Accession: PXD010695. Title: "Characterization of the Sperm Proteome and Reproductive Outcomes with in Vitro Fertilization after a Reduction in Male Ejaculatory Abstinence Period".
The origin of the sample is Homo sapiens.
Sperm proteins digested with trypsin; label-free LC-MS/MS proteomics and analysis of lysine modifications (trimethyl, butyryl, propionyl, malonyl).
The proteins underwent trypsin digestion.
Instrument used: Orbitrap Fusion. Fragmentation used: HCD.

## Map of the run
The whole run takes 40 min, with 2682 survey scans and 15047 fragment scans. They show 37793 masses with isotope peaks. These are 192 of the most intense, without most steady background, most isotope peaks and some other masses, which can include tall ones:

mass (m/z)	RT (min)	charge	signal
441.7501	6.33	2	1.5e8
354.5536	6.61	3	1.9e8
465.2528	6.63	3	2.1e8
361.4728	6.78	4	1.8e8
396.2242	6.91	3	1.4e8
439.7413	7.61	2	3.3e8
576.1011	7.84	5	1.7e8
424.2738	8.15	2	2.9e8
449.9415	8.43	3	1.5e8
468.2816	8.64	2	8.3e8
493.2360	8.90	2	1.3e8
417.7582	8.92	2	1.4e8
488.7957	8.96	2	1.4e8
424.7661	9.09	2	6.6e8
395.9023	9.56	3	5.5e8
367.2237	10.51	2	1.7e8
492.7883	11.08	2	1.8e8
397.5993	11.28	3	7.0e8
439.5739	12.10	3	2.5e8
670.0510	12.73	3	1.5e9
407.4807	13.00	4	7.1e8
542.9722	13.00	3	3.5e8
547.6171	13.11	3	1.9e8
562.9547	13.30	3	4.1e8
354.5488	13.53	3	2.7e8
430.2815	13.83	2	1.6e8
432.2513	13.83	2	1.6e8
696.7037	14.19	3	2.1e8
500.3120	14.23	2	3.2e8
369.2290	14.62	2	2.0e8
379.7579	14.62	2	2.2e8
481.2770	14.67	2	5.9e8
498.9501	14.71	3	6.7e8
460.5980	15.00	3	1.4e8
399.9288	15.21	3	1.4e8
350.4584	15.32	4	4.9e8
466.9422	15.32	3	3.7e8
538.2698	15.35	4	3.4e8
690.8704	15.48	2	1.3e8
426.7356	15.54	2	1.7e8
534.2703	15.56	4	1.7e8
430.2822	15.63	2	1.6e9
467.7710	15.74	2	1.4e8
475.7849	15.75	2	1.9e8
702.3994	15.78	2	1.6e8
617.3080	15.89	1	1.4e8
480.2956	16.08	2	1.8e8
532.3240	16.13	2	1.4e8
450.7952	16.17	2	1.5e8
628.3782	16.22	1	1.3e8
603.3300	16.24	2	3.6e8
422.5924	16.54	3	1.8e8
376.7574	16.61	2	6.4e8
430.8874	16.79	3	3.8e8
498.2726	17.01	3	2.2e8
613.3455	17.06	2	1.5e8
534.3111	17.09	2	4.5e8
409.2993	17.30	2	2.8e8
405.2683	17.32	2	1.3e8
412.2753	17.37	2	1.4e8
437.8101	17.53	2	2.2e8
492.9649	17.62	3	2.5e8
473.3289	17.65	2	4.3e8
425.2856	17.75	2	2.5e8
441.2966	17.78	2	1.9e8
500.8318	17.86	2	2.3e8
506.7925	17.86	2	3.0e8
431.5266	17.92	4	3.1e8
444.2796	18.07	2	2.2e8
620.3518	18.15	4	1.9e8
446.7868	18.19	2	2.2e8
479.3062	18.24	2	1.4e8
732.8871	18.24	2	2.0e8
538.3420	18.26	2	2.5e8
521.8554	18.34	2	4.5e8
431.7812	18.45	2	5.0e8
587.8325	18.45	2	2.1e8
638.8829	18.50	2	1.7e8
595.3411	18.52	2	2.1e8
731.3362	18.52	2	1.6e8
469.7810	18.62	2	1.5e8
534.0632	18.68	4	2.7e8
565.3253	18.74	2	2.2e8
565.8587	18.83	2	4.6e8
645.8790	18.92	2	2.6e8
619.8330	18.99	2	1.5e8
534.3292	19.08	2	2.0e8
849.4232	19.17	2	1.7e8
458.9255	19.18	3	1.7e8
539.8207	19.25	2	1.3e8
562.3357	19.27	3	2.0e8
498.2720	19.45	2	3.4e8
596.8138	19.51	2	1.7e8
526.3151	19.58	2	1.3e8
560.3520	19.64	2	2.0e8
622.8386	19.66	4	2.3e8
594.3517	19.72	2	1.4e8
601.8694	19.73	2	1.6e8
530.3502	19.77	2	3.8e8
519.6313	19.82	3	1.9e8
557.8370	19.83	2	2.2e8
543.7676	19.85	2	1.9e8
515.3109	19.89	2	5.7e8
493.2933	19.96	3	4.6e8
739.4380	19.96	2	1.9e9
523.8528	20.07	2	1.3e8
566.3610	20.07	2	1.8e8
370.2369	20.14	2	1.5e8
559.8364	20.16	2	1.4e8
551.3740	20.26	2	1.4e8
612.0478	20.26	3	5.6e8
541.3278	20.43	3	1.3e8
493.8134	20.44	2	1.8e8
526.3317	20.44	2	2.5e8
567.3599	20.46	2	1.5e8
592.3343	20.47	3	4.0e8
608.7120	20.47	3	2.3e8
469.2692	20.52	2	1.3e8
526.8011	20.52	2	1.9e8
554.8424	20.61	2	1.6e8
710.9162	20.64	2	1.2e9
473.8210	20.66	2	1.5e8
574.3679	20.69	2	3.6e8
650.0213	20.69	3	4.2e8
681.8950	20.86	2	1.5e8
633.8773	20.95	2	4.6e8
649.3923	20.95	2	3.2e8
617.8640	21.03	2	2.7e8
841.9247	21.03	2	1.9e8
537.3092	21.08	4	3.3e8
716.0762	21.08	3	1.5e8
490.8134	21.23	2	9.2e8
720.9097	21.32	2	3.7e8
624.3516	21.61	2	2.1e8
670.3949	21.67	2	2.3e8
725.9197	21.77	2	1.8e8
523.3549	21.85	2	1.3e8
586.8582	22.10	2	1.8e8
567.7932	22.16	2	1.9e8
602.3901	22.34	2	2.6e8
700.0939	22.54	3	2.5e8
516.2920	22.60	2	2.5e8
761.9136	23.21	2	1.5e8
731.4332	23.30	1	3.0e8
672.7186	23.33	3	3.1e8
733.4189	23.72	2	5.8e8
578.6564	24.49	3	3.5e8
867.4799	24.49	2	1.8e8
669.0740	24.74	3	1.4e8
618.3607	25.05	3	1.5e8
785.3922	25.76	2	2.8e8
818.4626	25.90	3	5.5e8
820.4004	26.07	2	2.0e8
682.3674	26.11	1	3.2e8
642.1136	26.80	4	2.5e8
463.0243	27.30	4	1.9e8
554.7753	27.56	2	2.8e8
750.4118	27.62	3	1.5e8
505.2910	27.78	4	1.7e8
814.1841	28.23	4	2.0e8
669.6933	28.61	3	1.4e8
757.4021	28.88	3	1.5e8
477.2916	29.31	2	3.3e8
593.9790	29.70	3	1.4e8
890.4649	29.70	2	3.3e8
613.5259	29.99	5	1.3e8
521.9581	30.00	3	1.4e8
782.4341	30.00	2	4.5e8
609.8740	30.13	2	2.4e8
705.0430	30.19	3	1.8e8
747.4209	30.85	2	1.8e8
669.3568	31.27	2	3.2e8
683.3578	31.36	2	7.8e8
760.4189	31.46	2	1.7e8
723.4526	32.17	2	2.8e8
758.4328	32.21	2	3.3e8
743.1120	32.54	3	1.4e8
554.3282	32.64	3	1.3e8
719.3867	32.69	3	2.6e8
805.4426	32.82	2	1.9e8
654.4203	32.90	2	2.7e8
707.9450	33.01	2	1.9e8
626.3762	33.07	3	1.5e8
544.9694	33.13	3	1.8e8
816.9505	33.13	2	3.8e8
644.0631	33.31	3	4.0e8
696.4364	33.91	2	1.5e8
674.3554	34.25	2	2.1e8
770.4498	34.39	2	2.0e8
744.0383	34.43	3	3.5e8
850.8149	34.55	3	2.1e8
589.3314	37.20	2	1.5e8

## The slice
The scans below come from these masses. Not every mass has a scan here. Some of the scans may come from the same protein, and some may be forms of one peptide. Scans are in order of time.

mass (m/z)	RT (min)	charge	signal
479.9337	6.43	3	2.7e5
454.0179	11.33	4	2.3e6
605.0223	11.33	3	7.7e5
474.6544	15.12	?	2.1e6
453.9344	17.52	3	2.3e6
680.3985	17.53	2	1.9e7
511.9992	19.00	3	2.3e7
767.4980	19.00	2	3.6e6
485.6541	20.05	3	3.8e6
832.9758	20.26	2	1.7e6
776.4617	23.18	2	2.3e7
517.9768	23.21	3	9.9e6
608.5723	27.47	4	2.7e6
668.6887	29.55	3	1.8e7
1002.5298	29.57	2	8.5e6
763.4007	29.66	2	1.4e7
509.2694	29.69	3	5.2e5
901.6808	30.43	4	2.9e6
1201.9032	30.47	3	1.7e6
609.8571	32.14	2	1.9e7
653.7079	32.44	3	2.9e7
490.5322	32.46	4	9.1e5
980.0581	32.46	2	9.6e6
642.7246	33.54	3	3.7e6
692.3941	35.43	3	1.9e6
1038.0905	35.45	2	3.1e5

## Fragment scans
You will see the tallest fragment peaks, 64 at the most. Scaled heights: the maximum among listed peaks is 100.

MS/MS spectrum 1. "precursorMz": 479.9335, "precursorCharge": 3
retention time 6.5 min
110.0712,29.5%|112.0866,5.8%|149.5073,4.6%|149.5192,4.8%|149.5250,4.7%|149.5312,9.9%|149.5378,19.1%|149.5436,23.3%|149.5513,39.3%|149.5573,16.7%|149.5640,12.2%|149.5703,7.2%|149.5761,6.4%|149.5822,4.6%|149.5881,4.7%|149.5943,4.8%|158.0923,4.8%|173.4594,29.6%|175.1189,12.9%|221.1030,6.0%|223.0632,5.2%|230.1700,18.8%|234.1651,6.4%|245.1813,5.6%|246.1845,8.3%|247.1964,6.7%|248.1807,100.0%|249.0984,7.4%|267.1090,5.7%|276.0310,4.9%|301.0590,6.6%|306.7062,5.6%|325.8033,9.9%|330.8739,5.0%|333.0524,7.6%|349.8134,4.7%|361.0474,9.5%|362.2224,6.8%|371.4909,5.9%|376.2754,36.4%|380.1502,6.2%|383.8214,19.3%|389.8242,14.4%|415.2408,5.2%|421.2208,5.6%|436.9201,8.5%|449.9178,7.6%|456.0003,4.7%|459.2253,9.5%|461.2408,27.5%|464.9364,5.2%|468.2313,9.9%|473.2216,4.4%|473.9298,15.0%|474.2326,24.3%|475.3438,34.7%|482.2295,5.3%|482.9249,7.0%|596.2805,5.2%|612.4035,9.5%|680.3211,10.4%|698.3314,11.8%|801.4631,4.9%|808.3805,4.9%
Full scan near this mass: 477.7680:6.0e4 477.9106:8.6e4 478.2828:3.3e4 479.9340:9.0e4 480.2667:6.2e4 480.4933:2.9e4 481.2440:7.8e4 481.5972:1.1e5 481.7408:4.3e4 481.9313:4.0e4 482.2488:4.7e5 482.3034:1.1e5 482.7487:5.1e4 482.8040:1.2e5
Candidate: [TMT6plex]-EHSDQHVK[TMT6plex]
Confidence in the match: 0.95
Marked peaks: 376.2754 -> y1; 475.3438 -> y2; 612.4035 -> y3; 306.7062 -> y3(2+); 698.3314 -> b4; 482.2295 -> b6(2+); 362.2224 -> y4-NH3(2+); 680.3211 -> b4-H2O; 808.3805 -> b5-H2O; 473.2216 -> b6-H2O(2+); 473.9298 -> prec-H2O(3+); 110.0712 -> imm H; 230.1700 -> intact tag

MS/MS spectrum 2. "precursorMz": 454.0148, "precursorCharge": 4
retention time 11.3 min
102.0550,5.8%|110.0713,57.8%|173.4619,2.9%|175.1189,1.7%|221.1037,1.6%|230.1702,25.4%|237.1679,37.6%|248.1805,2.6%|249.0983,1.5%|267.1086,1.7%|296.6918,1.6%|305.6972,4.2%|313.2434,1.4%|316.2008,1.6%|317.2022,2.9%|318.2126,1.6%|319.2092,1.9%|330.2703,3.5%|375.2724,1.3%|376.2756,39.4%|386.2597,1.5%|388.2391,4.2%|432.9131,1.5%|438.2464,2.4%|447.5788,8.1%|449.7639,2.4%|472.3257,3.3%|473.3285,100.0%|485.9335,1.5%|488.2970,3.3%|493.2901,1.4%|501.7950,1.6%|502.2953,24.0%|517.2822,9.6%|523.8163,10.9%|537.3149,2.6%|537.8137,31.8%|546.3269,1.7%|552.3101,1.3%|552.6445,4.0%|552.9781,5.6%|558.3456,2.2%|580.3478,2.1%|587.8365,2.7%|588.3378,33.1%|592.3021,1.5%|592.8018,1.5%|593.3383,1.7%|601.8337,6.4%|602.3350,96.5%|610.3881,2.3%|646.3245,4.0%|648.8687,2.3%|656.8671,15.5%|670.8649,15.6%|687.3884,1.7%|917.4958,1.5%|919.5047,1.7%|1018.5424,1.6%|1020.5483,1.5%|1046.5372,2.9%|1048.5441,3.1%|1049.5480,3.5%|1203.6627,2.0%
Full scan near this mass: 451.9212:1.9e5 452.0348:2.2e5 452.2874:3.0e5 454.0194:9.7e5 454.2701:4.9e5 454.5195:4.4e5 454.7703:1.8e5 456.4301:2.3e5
Candidate: [TMT6plex]-SAEEK[TMT6plex]AEHPK[TMT6plex]
Confidence in the match: 0.99
Marked peaks: 376.2756 -> y1; 473.3285 -> y2; 237.1679 -> y2(2+); 610.3881 -> y3; 305.6972 -> y3(2+); 317.2022 -> b1; 388.2391 -> b2; 517.2822 -> b3; 646.3245 -> b4; 502.2953 -> b5(2+); 537.8137 -> b6(2+); 1203.6627 -> b7; 602.3350 -> b7(2+); 670.8649 -> b8(2+); 447.5788 -> b8(3+); 493.2901 -> b5-H2O(2+); 449.7639 -> prec-NH3(4+); 249.0983 -> int. EH-H2O; 267.1086 -> int. EH; 558.3456 -> int. EK[TMT6plex]A; 687.3884 -> int. AEEK[TMT6plex]; 102.0550 -> imm E; 110.0713 -> imm H; 230.1702 -> intact tag

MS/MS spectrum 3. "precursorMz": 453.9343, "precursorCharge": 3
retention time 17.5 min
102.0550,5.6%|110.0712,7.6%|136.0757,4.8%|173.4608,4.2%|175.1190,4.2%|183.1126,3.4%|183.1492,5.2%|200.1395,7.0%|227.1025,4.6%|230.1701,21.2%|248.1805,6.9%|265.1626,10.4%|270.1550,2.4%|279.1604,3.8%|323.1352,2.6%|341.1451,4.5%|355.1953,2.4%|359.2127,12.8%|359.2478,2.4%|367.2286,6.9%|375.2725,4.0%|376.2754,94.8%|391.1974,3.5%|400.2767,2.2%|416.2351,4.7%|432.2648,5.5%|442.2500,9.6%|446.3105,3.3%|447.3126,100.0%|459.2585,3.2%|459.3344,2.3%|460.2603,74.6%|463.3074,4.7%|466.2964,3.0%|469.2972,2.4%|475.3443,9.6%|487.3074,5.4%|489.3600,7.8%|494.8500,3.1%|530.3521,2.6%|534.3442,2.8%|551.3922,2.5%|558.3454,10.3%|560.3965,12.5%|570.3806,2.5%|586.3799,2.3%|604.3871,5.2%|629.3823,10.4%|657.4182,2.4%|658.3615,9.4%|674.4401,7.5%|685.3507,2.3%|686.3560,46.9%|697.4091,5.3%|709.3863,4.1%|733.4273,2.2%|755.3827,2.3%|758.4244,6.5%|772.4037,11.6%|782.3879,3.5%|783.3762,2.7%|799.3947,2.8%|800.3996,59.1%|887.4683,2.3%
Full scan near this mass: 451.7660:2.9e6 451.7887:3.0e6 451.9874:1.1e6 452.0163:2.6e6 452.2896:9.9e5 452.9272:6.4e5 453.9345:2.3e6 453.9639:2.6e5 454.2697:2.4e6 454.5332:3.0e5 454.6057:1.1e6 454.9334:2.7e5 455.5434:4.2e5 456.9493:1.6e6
Candidate: [TMT6plex]-ETPENLAK[TMT6plex]
Confidence in the match: 0.99
Marked peaks: 376.2754 -> y1; 447.3126 -> y2; 560.3965 -> y3; 674.4401 -> y4; 359.2127 -> b1; 460.2603 -> b2; 686.3560 -> b4; 800.3996 -> b5; 359.2478 -> y1-NH3; 657.4182 -> y4-NH3; 442.2500 -> b2-H2O; 782.3879 -> b5-H2O; 783.3762 -> b5-NH3; 432.2648 -> a2; 658.3615 -> a4; 772.4037 -> a5; 227.1025 -> int. PE; 323.1352 -> int. PEN-H2O; 341.1451 -> int. PEN; 102.0550 -> imm E; 230.1701 -> intact tag

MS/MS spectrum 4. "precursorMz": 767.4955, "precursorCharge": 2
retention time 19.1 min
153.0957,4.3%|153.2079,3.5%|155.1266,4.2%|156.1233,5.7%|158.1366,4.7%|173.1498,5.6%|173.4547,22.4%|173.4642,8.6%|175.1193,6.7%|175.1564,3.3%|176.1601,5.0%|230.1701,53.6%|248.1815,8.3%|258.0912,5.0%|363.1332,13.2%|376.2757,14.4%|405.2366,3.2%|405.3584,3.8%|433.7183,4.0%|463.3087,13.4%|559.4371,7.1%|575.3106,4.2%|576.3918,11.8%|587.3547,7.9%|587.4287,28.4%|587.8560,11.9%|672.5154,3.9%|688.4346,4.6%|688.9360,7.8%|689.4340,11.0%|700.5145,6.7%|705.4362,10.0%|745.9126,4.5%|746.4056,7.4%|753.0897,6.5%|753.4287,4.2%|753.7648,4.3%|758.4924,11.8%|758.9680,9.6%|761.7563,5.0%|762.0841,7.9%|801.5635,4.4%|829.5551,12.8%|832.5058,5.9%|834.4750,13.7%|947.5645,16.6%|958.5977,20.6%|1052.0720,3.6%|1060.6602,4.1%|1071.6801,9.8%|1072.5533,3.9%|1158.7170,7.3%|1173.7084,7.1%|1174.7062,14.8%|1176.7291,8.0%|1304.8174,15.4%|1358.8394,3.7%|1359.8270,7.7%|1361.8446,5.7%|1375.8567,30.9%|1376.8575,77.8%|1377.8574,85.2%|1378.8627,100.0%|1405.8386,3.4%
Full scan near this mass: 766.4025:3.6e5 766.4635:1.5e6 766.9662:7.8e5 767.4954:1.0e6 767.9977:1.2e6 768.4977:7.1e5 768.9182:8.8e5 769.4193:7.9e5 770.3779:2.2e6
Candidate: [TMT6plex]-K[TMT6plex]IEELSK[TMT6plex]
Confidence in the match: 0.95
Not ruled out: [TMT6plex]-K[TMT6plex]LEELSK[TMT6plex] (prob. 0.05)
The sequence fits with Ile and with Leu.
Marked peaks (best match): 376.2757 -> y1; 463.3087 -> y2; 576.3918 -> y3; 705.4362 -> y4; 834.4750 -> y5; 947.5645 -> y6; 587.4287 -> b1; 700.5145 -> b2; 829.5551 -> b3; 958.5977 -> b4; 1071.6801 -> b5; 1158.7170 -> b6; 559.4371 -> a1; 672.5154 -> a2; 801.5635 -> a3; 758.4924 -> prec-H2O(2+); 230.1701 -> intact tag

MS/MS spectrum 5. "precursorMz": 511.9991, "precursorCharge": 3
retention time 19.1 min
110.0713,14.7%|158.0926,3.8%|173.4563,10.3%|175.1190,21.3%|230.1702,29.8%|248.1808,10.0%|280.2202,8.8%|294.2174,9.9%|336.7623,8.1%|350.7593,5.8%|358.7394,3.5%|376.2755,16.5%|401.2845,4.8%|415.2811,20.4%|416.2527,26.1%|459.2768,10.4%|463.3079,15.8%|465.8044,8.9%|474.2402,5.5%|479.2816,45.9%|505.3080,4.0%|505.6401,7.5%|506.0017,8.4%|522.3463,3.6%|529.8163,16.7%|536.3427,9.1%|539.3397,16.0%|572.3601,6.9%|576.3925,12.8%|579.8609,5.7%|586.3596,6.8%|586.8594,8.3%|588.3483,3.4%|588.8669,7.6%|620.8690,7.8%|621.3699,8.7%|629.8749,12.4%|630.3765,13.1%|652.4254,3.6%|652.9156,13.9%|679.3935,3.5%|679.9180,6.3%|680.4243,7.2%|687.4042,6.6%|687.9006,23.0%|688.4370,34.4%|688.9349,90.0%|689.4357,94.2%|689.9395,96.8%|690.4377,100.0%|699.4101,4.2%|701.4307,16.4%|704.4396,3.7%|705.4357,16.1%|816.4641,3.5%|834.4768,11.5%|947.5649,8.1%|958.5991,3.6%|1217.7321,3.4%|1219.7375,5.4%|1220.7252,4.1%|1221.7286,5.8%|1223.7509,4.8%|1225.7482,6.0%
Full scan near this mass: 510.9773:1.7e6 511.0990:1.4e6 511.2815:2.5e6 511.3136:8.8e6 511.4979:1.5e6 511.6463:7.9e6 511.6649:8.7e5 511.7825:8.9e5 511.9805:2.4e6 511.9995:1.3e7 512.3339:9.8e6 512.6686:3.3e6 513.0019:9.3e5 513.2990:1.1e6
Same neutral mass as scan 4, in a different charge state and at about the same time. Shared peaks include scan 4's b4, y1, y2, y3, y4, y5 and y6.
Candidate: [TMT6plex]-K[TMT6plex]IEELSK[TMT6plex]
Confidence in the match: 0.85
Not ruled out: anything else (prob. 0.15)
Marked peaks: 376.2755 -> y1; 463.3079 -> y2; 576.3925 -> y3; 705.4357 -> y4; 834.4768 -> y5; 947.5649 -> y6; 294.2174 -> b1(2+); 350.7593 -> b2(2+); 415.2811 -> b3(2+); 958.5991 -> b4; 536.3427 -> b5(2+); 579.8609 -> b6(2+); 816.4641 -> y5-H2O; 230.1702 -> intact tag

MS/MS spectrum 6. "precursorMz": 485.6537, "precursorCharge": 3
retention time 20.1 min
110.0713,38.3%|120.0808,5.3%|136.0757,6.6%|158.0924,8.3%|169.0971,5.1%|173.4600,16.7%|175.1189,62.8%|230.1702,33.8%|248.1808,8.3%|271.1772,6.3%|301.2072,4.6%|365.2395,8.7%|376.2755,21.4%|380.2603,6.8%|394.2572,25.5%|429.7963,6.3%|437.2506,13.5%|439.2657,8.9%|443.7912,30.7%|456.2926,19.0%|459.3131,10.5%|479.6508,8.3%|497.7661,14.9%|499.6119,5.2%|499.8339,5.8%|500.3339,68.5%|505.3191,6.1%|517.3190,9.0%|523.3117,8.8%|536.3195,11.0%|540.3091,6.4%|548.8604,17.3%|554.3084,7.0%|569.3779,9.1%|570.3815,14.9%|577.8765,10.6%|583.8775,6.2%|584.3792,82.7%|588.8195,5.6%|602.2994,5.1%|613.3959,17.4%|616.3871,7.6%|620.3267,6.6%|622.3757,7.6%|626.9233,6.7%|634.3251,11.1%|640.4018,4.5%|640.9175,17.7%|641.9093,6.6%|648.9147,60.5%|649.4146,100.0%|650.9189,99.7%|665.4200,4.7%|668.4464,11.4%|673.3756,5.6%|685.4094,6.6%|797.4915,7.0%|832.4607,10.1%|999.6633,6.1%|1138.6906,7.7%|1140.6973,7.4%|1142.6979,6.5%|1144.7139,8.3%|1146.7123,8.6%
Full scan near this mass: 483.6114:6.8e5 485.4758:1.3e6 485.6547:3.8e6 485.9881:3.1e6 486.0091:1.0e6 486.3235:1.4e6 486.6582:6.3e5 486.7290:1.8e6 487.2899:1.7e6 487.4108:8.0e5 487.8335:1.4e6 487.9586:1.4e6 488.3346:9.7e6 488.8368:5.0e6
Candidate: [TMT6plex]-AK[TMT6plex]EVLPAIR
Confidence in the match: 0.99
Marked peaks: 175.1189 -> y1; 456.2926 -> y4; 569.3779 -> y5; 668.4464 -> y6; 797.4915 -> y7; 577.8765 -> y8(2+); 301.2072 -> b1; 394.2572 -> b3(2+); 443.7912 -> b4(2+); 999.6633 -> b5; 500.3339 -> b5(2+); 548.8604 -> b6(2+); 584.3792 -> b7(2+); 640.9175 -> b8(2+); 158.0924 -> y1-NH3; 271.1772 -> y2-NH3; 439.2657 -> y4-NH3; 479.6508 -> prec-H2O(3+); 230.1702 -> intact tag

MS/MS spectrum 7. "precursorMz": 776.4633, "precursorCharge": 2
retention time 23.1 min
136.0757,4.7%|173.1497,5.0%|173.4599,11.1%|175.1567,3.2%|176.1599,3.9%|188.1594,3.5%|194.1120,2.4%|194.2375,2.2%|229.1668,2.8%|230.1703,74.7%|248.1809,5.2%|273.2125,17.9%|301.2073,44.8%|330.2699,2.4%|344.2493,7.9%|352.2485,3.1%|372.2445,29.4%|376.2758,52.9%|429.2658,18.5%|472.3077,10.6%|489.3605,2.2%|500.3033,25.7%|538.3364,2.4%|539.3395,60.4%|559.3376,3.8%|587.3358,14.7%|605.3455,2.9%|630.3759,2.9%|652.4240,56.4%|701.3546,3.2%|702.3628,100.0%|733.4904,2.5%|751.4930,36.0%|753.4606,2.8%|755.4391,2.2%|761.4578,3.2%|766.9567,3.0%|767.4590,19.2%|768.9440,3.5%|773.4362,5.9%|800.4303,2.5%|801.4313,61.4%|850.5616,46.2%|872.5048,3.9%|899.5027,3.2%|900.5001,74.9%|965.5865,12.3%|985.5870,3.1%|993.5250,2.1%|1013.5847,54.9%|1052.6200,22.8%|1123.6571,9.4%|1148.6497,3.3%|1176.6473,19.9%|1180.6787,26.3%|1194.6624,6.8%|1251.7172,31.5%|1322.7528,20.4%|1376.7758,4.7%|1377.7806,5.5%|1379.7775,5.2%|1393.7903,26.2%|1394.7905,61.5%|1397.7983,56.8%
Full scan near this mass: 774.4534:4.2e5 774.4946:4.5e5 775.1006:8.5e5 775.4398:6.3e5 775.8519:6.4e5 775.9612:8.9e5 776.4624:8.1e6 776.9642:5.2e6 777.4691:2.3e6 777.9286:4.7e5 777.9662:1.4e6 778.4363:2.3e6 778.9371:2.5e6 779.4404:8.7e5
Candidate: [TMT6plex]-AAGASDVVLYK[TMT6plex]
Confidence in the match: 0.99
Marked peaks: 376.2758 -> y1; 539.3395 -> y2; 652.4240 -> y3; 751.4930 -> y4; 850.5616 -> y5; 965.5865 -> y6; 1052.6200 -> y7; 1123.6571 -> y8; 1180.6787 -> y9; 1251.7172 -> y10; 301.2073 -> b1; 372.2445 -> b2; 429.2658 -> b3; 500.3033 -> b4; 587.3358 -> b5; 702.3628 -> b6; 801.4313 -> b7; 900.5001 -> b8; 1013.5847 -> b9; 1176.6473 -> b10; 273.2125 -> a1; 344.2493 -> a2; 472.3077 -> a4; 559.3376 -> a5; 773.4362 -> a7; 872.5048 -> a8; 985.5870 -> a9; 1148.6497 -> a10; 767.4590 -> prec-H2O(2+); 136.0757 -> imm Y; 230.1703 -> intact tag

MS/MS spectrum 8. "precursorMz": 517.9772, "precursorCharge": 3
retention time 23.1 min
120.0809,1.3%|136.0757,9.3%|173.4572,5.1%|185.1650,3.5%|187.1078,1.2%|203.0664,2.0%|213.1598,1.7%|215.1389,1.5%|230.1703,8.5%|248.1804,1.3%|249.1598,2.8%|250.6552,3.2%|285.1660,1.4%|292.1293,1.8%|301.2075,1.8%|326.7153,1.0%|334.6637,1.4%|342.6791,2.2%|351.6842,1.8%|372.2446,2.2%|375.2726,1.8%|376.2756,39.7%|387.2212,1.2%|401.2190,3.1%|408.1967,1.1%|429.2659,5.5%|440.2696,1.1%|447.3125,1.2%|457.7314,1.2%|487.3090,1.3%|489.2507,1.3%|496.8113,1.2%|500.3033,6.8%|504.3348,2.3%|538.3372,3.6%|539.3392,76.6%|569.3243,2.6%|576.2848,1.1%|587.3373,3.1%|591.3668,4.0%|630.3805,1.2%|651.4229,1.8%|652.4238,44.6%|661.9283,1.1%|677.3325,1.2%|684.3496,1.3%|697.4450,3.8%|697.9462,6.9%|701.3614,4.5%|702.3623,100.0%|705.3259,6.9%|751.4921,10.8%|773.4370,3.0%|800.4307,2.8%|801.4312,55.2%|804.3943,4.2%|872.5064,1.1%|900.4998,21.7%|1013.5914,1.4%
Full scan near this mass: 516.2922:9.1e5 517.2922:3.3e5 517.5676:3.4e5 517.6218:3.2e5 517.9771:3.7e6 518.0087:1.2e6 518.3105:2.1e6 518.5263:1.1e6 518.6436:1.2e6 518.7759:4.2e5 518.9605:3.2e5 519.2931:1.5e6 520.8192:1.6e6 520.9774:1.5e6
Same neutral mass as scan 7, in a different charge state and at about the same time. Shared peaks include scan 7's b6, b7, b8, b9, y1, y2, y3 and y4.
Candidate: [TMT6plex]-AAGASDVVLYK[TMT6plex]
Confidence in the match: 0.99
Marked peaks: 376.2756 -> y1; 539.3392 -> y2; 652.4238 -> y3; 326.7153 -> y3(2+); 751.4921 -> y4; 301.2075 -> b1; 372.2446 -> b2; 429.2659 -> b3; 500.3033 -> b4; 587.3373 -> b5; 702.3623 -> b6; 801.4312 -> b7; 900.4998 -> b8; 1013.5914 -> b9; 569.3243 -> b5-H2O; 684.3496 -> b6-H2O; 773.4370 -> a7; 872.5064 -> a8; 185.1650 -> int. VL-CO; 203.0664 -> int. SD; 213.1598 -> int. VL; 136.0757 -> imm Y; 230.1703 -> intact tag

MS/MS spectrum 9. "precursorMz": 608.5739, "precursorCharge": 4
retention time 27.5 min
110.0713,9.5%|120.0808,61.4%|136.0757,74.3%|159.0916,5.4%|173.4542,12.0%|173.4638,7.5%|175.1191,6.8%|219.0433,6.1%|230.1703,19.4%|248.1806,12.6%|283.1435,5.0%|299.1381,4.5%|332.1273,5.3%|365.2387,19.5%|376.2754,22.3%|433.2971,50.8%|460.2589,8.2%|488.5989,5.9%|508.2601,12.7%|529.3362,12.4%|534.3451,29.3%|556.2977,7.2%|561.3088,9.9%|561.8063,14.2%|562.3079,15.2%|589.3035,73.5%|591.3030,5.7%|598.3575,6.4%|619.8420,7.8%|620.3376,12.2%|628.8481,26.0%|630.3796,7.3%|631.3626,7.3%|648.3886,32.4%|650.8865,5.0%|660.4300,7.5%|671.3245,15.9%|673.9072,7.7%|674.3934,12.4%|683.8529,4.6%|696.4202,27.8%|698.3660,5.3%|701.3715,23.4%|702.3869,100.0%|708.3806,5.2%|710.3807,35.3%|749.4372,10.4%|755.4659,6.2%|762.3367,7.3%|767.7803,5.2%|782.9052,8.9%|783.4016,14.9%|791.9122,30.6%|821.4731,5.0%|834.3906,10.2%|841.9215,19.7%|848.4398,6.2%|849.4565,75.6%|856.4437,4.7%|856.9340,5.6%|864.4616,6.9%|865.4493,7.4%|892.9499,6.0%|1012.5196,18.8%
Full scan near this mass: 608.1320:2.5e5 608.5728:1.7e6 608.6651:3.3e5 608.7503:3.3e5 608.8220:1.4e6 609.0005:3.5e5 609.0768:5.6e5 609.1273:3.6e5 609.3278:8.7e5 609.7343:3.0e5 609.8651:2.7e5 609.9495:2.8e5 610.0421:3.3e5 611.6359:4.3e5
Candidate: not identified

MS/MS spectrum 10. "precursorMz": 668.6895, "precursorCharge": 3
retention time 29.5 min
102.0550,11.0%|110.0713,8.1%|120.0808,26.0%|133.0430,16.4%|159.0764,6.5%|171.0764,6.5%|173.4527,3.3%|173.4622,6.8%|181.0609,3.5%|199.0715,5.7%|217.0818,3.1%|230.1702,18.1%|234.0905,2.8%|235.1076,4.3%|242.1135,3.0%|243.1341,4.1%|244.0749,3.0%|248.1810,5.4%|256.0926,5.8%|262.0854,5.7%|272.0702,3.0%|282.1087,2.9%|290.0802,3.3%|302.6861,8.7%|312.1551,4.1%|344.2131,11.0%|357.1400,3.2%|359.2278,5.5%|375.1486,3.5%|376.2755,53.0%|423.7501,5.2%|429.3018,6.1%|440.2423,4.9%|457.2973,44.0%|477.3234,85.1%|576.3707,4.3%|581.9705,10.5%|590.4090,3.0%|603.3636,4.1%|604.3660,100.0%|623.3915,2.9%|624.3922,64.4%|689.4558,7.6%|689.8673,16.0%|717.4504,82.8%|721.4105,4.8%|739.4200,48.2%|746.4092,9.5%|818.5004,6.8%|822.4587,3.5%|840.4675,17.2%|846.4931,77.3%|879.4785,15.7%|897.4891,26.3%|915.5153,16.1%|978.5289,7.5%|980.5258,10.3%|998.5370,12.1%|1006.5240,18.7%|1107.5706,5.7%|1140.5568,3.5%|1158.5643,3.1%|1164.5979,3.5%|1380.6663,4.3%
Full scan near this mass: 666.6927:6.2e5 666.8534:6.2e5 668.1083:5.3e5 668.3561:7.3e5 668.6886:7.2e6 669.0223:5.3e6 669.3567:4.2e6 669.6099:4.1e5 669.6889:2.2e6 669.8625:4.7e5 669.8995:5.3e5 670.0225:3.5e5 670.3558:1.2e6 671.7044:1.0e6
Candidate: [TMT6plex]-NIFIEC[Carbamidomethyl]TGTDFTK[TMT6plex]
Confidence in the match: 0.99
Marked peaks: 376.2755 -> y1; 477.3234 -> y2; 624.3922 -> y3; 739.4200 -> y4; 840.4675 -> y5; 897.4891 -> y6; 998.5370 -> y7; 1158.5643 -> y8; 344.2131 -> b1; 457.2973 -> b2; 604.3660 -> b3; 717.4504 -> b4; 846.4931 -> b5; 1006.5240 -> b6; 1107.5706 -> b7; 1164.5979 -> b8; 1380.6663 -> b10; 721.4105 -> y4-H2O; 822.4587 -> y5-H2O; 879.4785 -> y6-H2O; 440.2423 -> y6-H2O(2+); 980.5258 -> y7-H2O; 1140.5568 -> y8-H2O; 429.3018 -> a2; 576.3707 -> a3; 689.4558 -> a4; 818.5004 -> a5; 978.5289 -> a6; 159.0764 -> int. TG; 199.0715 -> int. TD-H2O; 217.0818 -> int. TD; 234.0905 -> int. C[Carbamidomethyl]T-CO; 243.1341 -> int. IE; 244.0749 -> int. C[Carbamidomethyl]T-H2O; 262.0854 -> int. C[Carbamidomethyl]T; 272.0702 -> int. EC[Carbamidomethyl]-H2O; 290.0802 -> int. EC[Carbamidomethyl]; 375.1486 -> int. TGTD; 102.0550 -> imm E; 120.0808 -> imm F; 133.0430 -> imm C(cam); 230.1702 -> intact tag

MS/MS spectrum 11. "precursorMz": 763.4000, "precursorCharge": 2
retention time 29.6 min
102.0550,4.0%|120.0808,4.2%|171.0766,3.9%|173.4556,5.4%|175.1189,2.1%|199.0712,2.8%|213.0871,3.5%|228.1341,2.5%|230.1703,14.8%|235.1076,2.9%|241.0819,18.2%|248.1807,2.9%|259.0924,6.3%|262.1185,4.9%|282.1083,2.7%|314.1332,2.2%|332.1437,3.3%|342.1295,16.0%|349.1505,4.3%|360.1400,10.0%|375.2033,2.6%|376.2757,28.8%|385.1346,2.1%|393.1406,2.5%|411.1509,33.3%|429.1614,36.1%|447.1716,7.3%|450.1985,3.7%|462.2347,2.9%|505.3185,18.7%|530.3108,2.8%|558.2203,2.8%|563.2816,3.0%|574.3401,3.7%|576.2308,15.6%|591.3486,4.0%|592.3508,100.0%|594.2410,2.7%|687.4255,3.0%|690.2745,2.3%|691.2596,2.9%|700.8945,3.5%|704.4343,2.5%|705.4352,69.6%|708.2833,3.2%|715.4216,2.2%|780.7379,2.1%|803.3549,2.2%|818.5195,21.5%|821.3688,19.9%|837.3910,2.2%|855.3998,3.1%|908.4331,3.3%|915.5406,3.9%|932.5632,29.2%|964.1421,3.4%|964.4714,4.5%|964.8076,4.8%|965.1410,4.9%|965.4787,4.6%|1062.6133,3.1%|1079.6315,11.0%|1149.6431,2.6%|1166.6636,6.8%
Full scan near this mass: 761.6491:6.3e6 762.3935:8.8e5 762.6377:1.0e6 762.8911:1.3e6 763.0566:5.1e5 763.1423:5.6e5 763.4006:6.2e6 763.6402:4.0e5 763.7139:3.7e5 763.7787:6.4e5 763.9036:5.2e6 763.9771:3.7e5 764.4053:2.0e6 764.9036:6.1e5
Candidate: [Acetyl]-SETSFNLISEK[TMT6plex]
Confidence in the match: 0.99
Marked peaks: 376.2757 -> y1; 505.3185 -> y2; 592.3508 -> y3; 705.4352 -> y4; 818.5195 -> y5; 932.5632 -> y6; 1079.6315 -> y7; 1166.6636 -> y8; 259.0924 -> b2; 360.1400 -> b3; 447.1716 -> b4; 594.2410 -> b5; 708.2833 -> b6; 821.3688 -> b7; 574.3401 -> y3-H2O; 687.4255 -> y4-H2O; 915.5406 -> y6-NH3; 1062.6133 -> y7-NH3; 1149.6431 -> y8-NH3; 241.0819 -> b2-H2O; 342.1295 -> b3-H2O; 429.1614 -> b4-H2O; 576.2308 -> b5-H2O; 690.2745 -> b6-H2O; 691.2596 -> b6-NH3; 803.3549 -> b7-H2O; 102.0550 -> a1; 332.1437 -> a3; 228.1341 -> int. NL; 235.1076 -> int. SF; 262.1185 -> int. FN; 349.1505 -> int. SFN; 375.2033 -> int. FNL; 450.1985 -> int. TSFN; 462.2347 -> int. SFNL; 120.0808 -> imm F; 230.1703 -> intact tag

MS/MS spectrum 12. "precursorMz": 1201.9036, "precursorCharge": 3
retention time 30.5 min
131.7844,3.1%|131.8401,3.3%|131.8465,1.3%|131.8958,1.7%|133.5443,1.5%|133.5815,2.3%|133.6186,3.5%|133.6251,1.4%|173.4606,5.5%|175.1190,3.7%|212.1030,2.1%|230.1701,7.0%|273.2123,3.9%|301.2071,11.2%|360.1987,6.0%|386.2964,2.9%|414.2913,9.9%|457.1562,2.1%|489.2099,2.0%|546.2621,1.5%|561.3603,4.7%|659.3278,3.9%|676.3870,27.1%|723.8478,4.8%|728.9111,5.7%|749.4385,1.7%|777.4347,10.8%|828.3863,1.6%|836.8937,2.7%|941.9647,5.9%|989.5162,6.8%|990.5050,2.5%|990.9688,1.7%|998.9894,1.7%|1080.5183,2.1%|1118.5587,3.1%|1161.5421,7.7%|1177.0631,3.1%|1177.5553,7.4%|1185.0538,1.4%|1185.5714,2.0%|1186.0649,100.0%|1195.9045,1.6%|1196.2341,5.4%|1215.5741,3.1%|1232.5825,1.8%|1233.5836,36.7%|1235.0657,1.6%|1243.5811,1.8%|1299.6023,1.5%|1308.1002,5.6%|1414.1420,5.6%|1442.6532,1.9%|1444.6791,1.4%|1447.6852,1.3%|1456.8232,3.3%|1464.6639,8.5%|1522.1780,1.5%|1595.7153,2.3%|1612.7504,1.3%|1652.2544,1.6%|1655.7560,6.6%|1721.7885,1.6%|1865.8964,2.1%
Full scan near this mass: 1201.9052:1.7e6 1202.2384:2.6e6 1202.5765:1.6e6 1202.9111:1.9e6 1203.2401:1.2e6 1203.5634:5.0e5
Candidate: [TMT6plex]-AIFDTPDEDPNYNPLPEERPGGFAWGEGQR
Confidence in the match: 0.99
Marked peaks: 175.1190 -> y1; 360.1987 -> y3; 546.2621 -> y5; 1161.5421 -> y11; 659.3278 -> y12(2+); 723.8478 -> y13(2+); 836.8937 -> y15(2+); 941.9647 -> y17(2+); 998.9894 -> y18(2+); 1080.5183 -> y19(2+); 1186.0649 -> y21(2+); 1243.5811 -> y22(2+); 1308.1002 -> y23(2+); 1414.1420 -> y25(2+); 1464.6639 -> y26(2+); 1522.1780 -> y27(2+); 1595.7153 -> y28(2+); 1652.2544 -> y29(2+); 301.2071 -> b1; 414.2913 -> b2; 561.3603 -> b3; 676.3870 -> b4; 777.4347 -> b5; 989.5162 -> b7; 1118.5587 -> b8; 1233.5836 -> b9; 1444.6791 -> b11; 1721.7885 -> b13; 1655.7560 -> y15-NH3; 828.3863 -> y15-NH3(2+); 1865.8964 -> y17-NH3; 1177.0631 -> y21-H2O(2+); 1177.5553 -> y21-NH3(2+); 1235.0657 -> y22-NH3(2+); 1215.5741 -> b9-H2O; 273.2123 -> a1; 386.2964 -> a2; 749.4385 -> a5; 1195.9045 -> prec-H2O(3+); 1196.2341 -> prec-NH3(3+); 212.1030 -> int. PN; 457.1562 -> int. PDED; 489.2099 -> int. PNYN; 230.1701 -> intact tag

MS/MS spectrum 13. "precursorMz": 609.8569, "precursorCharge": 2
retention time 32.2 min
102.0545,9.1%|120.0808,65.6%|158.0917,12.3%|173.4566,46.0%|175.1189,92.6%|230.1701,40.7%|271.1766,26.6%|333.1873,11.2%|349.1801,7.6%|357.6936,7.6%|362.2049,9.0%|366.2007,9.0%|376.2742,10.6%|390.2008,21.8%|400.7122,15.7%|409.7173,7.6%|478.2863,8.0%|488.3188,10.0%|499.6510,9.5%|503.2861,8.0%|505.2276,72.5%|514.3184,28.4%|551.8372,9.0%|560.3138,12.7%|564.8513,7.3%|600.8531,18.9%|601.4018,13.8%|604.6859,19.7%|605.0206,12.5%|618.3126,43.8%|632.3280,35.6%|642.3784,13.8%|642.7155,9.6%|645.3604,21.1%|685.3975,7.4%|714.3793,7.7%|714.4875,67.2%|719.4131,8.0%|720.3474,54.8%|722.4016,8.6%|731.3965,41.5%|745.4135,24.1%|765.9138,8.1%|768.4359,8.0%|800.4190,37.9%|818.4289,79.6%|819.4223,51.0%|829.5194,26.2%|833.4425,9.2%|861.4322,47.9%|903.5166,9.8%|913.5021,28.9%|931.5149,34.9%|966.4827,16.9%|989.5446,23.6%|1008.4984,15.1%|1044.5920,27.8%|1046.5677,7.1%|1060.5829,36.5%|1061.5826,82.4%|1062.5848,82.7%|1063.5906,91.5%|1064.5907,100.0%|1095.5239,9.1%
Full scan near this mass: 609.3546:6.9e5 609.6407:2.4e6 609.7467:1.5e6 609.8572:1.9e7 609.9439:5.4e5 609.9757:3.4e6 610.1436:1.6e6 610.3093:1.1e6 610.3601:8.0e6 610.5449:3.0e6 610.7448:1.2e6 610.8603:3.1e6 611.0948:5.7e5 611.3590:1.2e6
Candidate: [TMT6plex]-C[Carbamidomethyl]DILSILR
Confidence in the match: 0.99
Marked peaks: 175.1189 -> y1; 488.3188 -> y4; 601.4018 -> y5; 714.4875 -> y6; 829.5194 -> y7; 390.2008 -> b1; 505.2276 -> b2; 618.3126 -> b3; 731.3965 -> b4; 818.4289 -> b5; 931.5149 -> b6; 1044.5920 -> b7; 158.0917 -> y1-NH3; 271.1766 -> y2-NH3; 800.4190 -> b5-H2O; 913.5021 -> b6-H2O; 362.2049 -> a1; 903.5166 -> a6; 600.8531 -> prec-H2O(2+); 230.1701 -> intact tag

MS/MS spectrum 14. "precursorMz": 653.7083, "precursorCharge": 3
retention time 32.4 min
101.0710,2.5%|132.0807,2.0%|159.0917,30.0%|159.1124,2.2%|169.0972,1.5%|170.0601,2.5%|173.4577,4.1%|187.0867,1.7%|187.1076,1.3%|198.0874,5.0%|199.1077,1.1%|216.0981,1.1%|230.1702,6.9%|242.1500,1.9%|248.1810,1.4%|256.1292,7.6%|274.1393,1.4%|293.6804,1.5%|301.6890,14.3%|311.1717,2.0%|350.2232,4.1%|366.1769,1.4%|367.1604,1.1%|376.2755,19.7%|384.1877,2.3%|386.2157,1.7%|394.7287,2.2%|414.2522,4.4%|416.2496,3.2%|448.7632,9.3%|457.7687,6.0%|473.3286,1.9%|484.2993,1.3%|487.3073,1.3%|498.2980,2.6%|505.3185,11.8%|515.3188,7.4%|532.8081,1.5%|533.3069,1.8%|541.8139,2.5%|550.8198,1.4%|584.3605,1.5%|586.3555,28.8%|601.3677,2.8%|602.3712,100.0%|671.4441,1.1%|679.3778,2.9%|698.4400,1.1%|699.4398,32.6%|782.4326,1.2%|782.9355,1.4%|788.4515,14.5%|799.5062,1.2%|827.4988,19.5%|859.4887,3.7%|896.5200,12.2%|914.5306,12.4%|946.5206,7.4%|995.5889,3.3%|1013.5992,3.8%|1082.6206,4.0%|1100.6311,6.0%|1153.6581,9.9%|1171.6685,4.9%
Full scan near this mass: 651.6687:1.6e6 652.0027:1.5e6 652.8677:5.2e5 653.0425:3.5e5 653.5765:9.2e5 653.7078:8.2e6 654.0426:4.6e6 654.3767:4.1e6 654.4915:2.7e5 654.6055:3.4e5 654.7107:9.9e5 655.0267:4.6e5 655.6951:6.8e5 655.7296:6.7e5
Candidate: [TMT6plex]-WVAIQSVSAWPEK[TMT6plex]
Confidence in the match: 0.99
Marked peaks: 376.2755 -> y1; 505.3185 -> y2; 602.3712 -> y3; 301.6890 -> y3(2+); 788.4515 -> y4; 394.7287 -> y4(2+); 859.4887 -> y5; 946.5206 -> y6; 416.2496 -> b1; 515.3188 -> b2; 586.3555 -> b3; 699.4398 -> b4; 827.4988 -> b5; 914.5306 -> b6; 1013.5992 -> b7; 1100.6311 -> b8; 1171.6685 -> b9; 487.3073 -> y2-H2O; 584.3605 -> y3-H2O; 386.2157 -> y4-NH3(2+); 896.5200 -> b6-H2O; 995.5889 -> b7-H2O; 1082.6206 -> b8-H2O; 1153.6581 -> b9-H2O; 671.4441 -> a4; 799.5062 -> a5; 159.1124 -> int. SV-CO; 169.0972 -> int. SV-H2O; 187.1076 -> int. SV; 198.0874 -> int. QS-H2O; 216.0981 -> int. QS; 242.1500 -> int. IQ; 256.1292 -> int. SVS-H2O; 274.1393 -> int. SVS; 101.0710 -> imm Q; 159.0917 -> imm W; 230.1702 -> intact tag

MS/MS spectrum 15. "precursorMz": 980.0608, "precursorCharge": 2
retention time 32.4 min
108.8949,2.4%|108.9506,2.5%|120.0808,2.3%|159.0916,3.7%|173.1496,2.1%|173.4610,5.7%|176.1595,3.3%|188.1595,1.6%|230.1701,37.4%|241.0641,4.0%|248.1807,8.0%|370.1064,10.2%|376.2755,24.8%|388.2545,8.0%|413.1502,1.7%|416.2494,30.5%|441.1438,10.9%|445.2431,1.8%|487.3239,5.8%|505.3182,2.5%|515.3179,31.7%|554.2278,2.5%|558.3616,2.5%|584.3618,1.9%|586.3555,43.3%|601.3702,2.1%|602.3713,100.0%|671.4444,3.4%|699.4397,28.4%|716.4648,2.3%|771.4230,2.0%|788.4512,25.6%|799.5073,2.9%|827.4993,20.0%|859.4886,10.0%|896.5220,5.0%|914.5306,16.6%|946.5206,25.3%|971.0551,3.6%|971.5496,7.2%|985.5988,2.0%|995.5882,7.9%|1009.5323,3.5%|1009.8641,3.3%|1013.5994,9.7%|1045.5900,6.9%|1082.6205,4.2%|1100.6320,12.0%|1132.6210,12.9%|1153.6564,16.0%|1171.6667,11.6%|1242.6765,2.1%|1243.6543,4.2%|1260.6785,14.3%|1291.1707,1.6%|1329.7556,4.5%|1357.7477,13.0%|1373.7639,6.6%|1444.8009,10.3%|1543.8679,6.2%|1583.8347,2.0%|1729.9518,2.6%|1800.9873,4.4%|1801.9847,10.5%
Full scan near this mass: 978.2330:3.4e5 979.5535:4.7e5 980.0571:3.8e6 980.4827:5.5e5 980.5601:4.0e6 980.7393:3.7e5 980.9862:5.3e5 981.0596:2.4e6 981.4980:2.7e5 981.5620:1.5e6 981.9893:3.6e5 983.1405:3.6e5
Same neutral mass as scan 14, at another charge and at about the same time. The peaks in common include scan 14's b8, b9, y1, y2, y3, y4, y5 and y6.
Candidate: [TMT6plex]-WVAIQSVSAWPEK[TMT6plex]
Confidence in the match: 0.99
Marked peaks: 376.2755 -> y1; 505.3182 -> y2; 602.3713 -> y3; 788.4512 -> y4; 859.4886 -> y5; 946.5206 -> y6; 1045.5900 -> y7; 1132.6210 -> y8; 1260.6785 -> y9; 1373.7639 -> y10; 1444.8009 -> y11; 1543.8679 -> y12; 416.2494 -> b1; 515.3179 -> b2; 586.3555 -> b3; 699.4397 -> b4; 827.4993 -> b5; 914.5306 -> b6; 1013.5994 -> b7; 1100.6320 -> b8; 1171.6667 -> b9; 1357.7477 -> b10; 1583.8347 -> b12; 584.3618 -> y3-H2O; 771.4230 -> y4-NH3; 1242.6765 -> y9-H2O; 1243.6543 -> y9-NH3; 896.5220 -> b6-H2O; 995.5882 -> b7-H2O; 1082.6205 -> b8-H2O; 1153.6564 -> b9-H2O; 388.2545 -> a1; 487.3239 -> a2; 558.3616 -> a3; 671.4444 -> a4; 799.5073 -> a5; 985.5988 -> a7; 1329.7556 -> a10; 971.0551 -> prec-H2O(2+); 971.5496 -> prec-NH3(2+); 159.0916 -> imm W; 230.1701 -> intact tag

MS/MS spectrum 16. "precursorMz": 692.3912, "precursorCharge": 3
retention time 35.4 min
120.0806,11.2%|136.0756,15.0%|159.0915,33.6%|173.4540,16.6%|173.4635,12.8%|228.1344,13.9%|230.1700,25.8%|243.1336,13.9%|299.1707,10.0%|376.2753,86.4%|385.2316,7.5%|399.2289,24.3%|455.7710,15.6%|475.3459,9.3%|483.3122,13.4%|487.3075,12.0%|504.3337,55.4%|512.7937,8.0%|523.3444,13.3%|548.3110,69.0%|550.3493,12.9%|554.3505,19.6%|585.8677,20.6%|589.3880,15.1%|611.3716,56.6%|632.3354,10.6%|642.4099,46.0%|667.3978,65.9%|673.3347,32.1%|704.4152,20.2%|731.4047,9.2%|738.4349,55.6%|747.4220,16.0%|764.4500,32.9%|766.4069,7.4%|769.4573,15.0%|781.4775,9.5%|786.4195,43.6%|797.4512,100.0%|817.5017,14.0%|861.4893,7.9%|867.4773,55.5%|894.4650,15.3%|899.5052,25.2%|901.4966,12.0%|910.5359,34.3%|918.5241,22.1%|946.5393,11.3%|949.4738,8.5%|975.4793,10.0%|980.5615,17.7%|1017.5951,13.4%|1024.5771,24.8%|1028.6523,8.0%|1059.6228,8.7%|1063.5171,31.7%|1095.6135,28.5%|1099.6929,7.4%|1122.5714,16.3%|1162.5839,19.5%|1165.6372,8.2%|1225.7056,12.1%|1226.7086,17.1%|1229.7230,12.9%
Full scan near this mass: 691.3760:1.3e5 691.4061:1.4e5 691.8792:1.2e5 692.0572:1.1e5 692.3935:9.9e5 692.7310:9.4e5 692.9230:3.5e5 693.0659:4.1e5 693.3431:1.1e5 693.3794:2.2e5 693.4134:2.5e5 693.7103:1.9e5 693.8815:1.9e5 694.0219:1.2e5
Candidate: [TMT6plex]-GPVAGWINALEAYQK[TMT6plex]
Confidence in the match: 0.90
Marked peaks: 376.2753 -> y1; 504.3337 -> y2; 667.3978 -> y3; 738.4349 -> y4; 867.4773 -> y5; 980.5615 -> y6; 1165.6372 -> y8; 483.3122 -> b3; 554.3505 -> b4; 611.3716 -> b5; 797.4512 -> b6; 910.5359 -> b7; 1024.5771 -> b8; 1095.6135 -> b9; 487.3075 -> y2-NH3; 769.4573 -> a6; 228.1344 -> int. IN; 243.1336 -> int. LE; 299.1707 -> int. INA; 136.0756 -> imm Y; 159.0915 -> imm W; 230.1700 -> intact tag

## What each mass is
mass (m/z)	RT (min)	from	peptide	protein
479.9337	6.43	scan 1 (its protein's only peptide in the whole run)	[TMT6plex]-EHSDQHVK[TMT6plex]	CEP135 (rests on one peptide)
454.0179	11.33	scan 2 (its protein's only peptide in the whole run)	[TMT6plex]-SAEEK[TMT6plex]AEHPK[TMT6plex]	TEX44 (rests on one peptide)
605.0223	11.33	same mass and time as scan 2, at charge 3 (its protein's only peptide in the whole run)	[TMT6plex]-SAEEK[TMT6plex]AEHPK[TMT6plex]	TEX44 (rests on one peptide)
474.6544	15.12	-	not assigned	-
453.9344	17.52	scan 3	[TMT6plex]-ETPENLAK[TMT6plex]	FARSB
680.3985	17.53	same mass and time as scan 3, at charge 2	[TMT6plex]-ETPENLAK[TMT6plex]	FARSB
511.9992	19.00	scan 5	[TMT6plex]-K[TMT6plex]IEELSK[TMT6plex]	OTUB2 (or a close relative)
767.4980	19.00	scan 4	[TMT6plex]-K[TMT6plex]IEELSK[TMT6plex]	OTUB2 (or a close relative)
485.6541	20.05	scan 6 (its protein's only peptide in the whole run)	[TMT6plex]-AK[TMT6plex]EVLPAIR	QSOX1 (rests on one peptide)
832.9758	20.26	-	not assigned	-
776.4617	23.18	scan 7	[TMT6plex]-AAGASDVVLYK[TMT6plex]	FARSB
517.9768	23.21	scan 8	[TMT6plex]-AAGASDVVLYK[TMT6plex]	FARSB
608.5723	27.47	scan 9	not assigned	-
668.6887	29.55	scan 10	[TMT6plex]-NIFIEC[Carbamidomethyl]TGTDFTK[TMT6plex]	FARSB
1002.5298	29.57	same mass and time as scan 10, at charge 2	[TMT6plex]-NIFIEC[Carbamidomethyl]TGTDFTK[TMT6plex]	FARSB
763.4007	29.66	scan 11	[Acetyl]-SETSFNLISEK[TMT6plex]	OTUB2
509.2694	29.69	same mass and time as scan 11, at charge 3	[Acetyl]-SETSFNLISEK[TMT6plex]	OTUB2
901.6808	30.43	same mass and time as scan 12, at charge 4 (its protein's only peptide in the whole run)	[TMT6plex]-AIFDTPDEDPNYNPLPEERPGGFAWGEGQR	DERL2 (rests on one peptide)
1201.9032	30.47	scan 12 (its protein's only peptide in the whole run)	[TMT6plex]-AIFDTPDEDPNYNPLPEERPGGFAWGEGQR	DERL2 (rests on one peptide)
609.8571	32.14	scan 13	[TMT6plex]-C[Carbamidomethyl]DILSILR	OTUB2
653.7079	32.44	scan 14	[TMT6plex]-WVAIQSVSAWPEK[TMT6plex]	CNDP2
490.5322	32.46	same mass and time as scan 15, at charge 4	[TMT6plex]-WVAIQSVSAWPEK[TMT6plex]	CNDP2
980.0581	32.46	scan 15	[TMT6plex]-WVAIQSVSAWPEK[TMT6plex]	CNDP2
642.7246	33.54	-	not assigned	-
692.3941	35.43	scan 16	[TMT6plex]-GPVAGWINALEAYQK[TMT6plex]	CNDP2
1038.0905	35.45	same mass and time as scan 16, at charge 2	[TMT6plex]-GPVAGWINALEAYQK[TMT6plex]	CNDP2

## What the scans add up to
- Scans 3, 7, 8 and 10: 3 peptides of Phenylalanine--tRNA ligase beta subunit (FARSB, Q9NSD9). These scans cover residues 54-64, 250-262 and 322-329 of its 589 residues.
- Scans 4, 5, 11 and 13: 3 peptides of Ubiquitin thioesterase OTUB2 (OTUB2, Q96DC9). These scans cover residues 2-20 and 31-37 of its 234 residues. 1 of the peptides could also come from a close relative.
- Scans 14, 15 and 16: 2 peptides of Cytosolic non-specific dipeptidase (CNDP2, Q96KP4). These scans cover residues 25-37 and 135-149 of its 475 residues.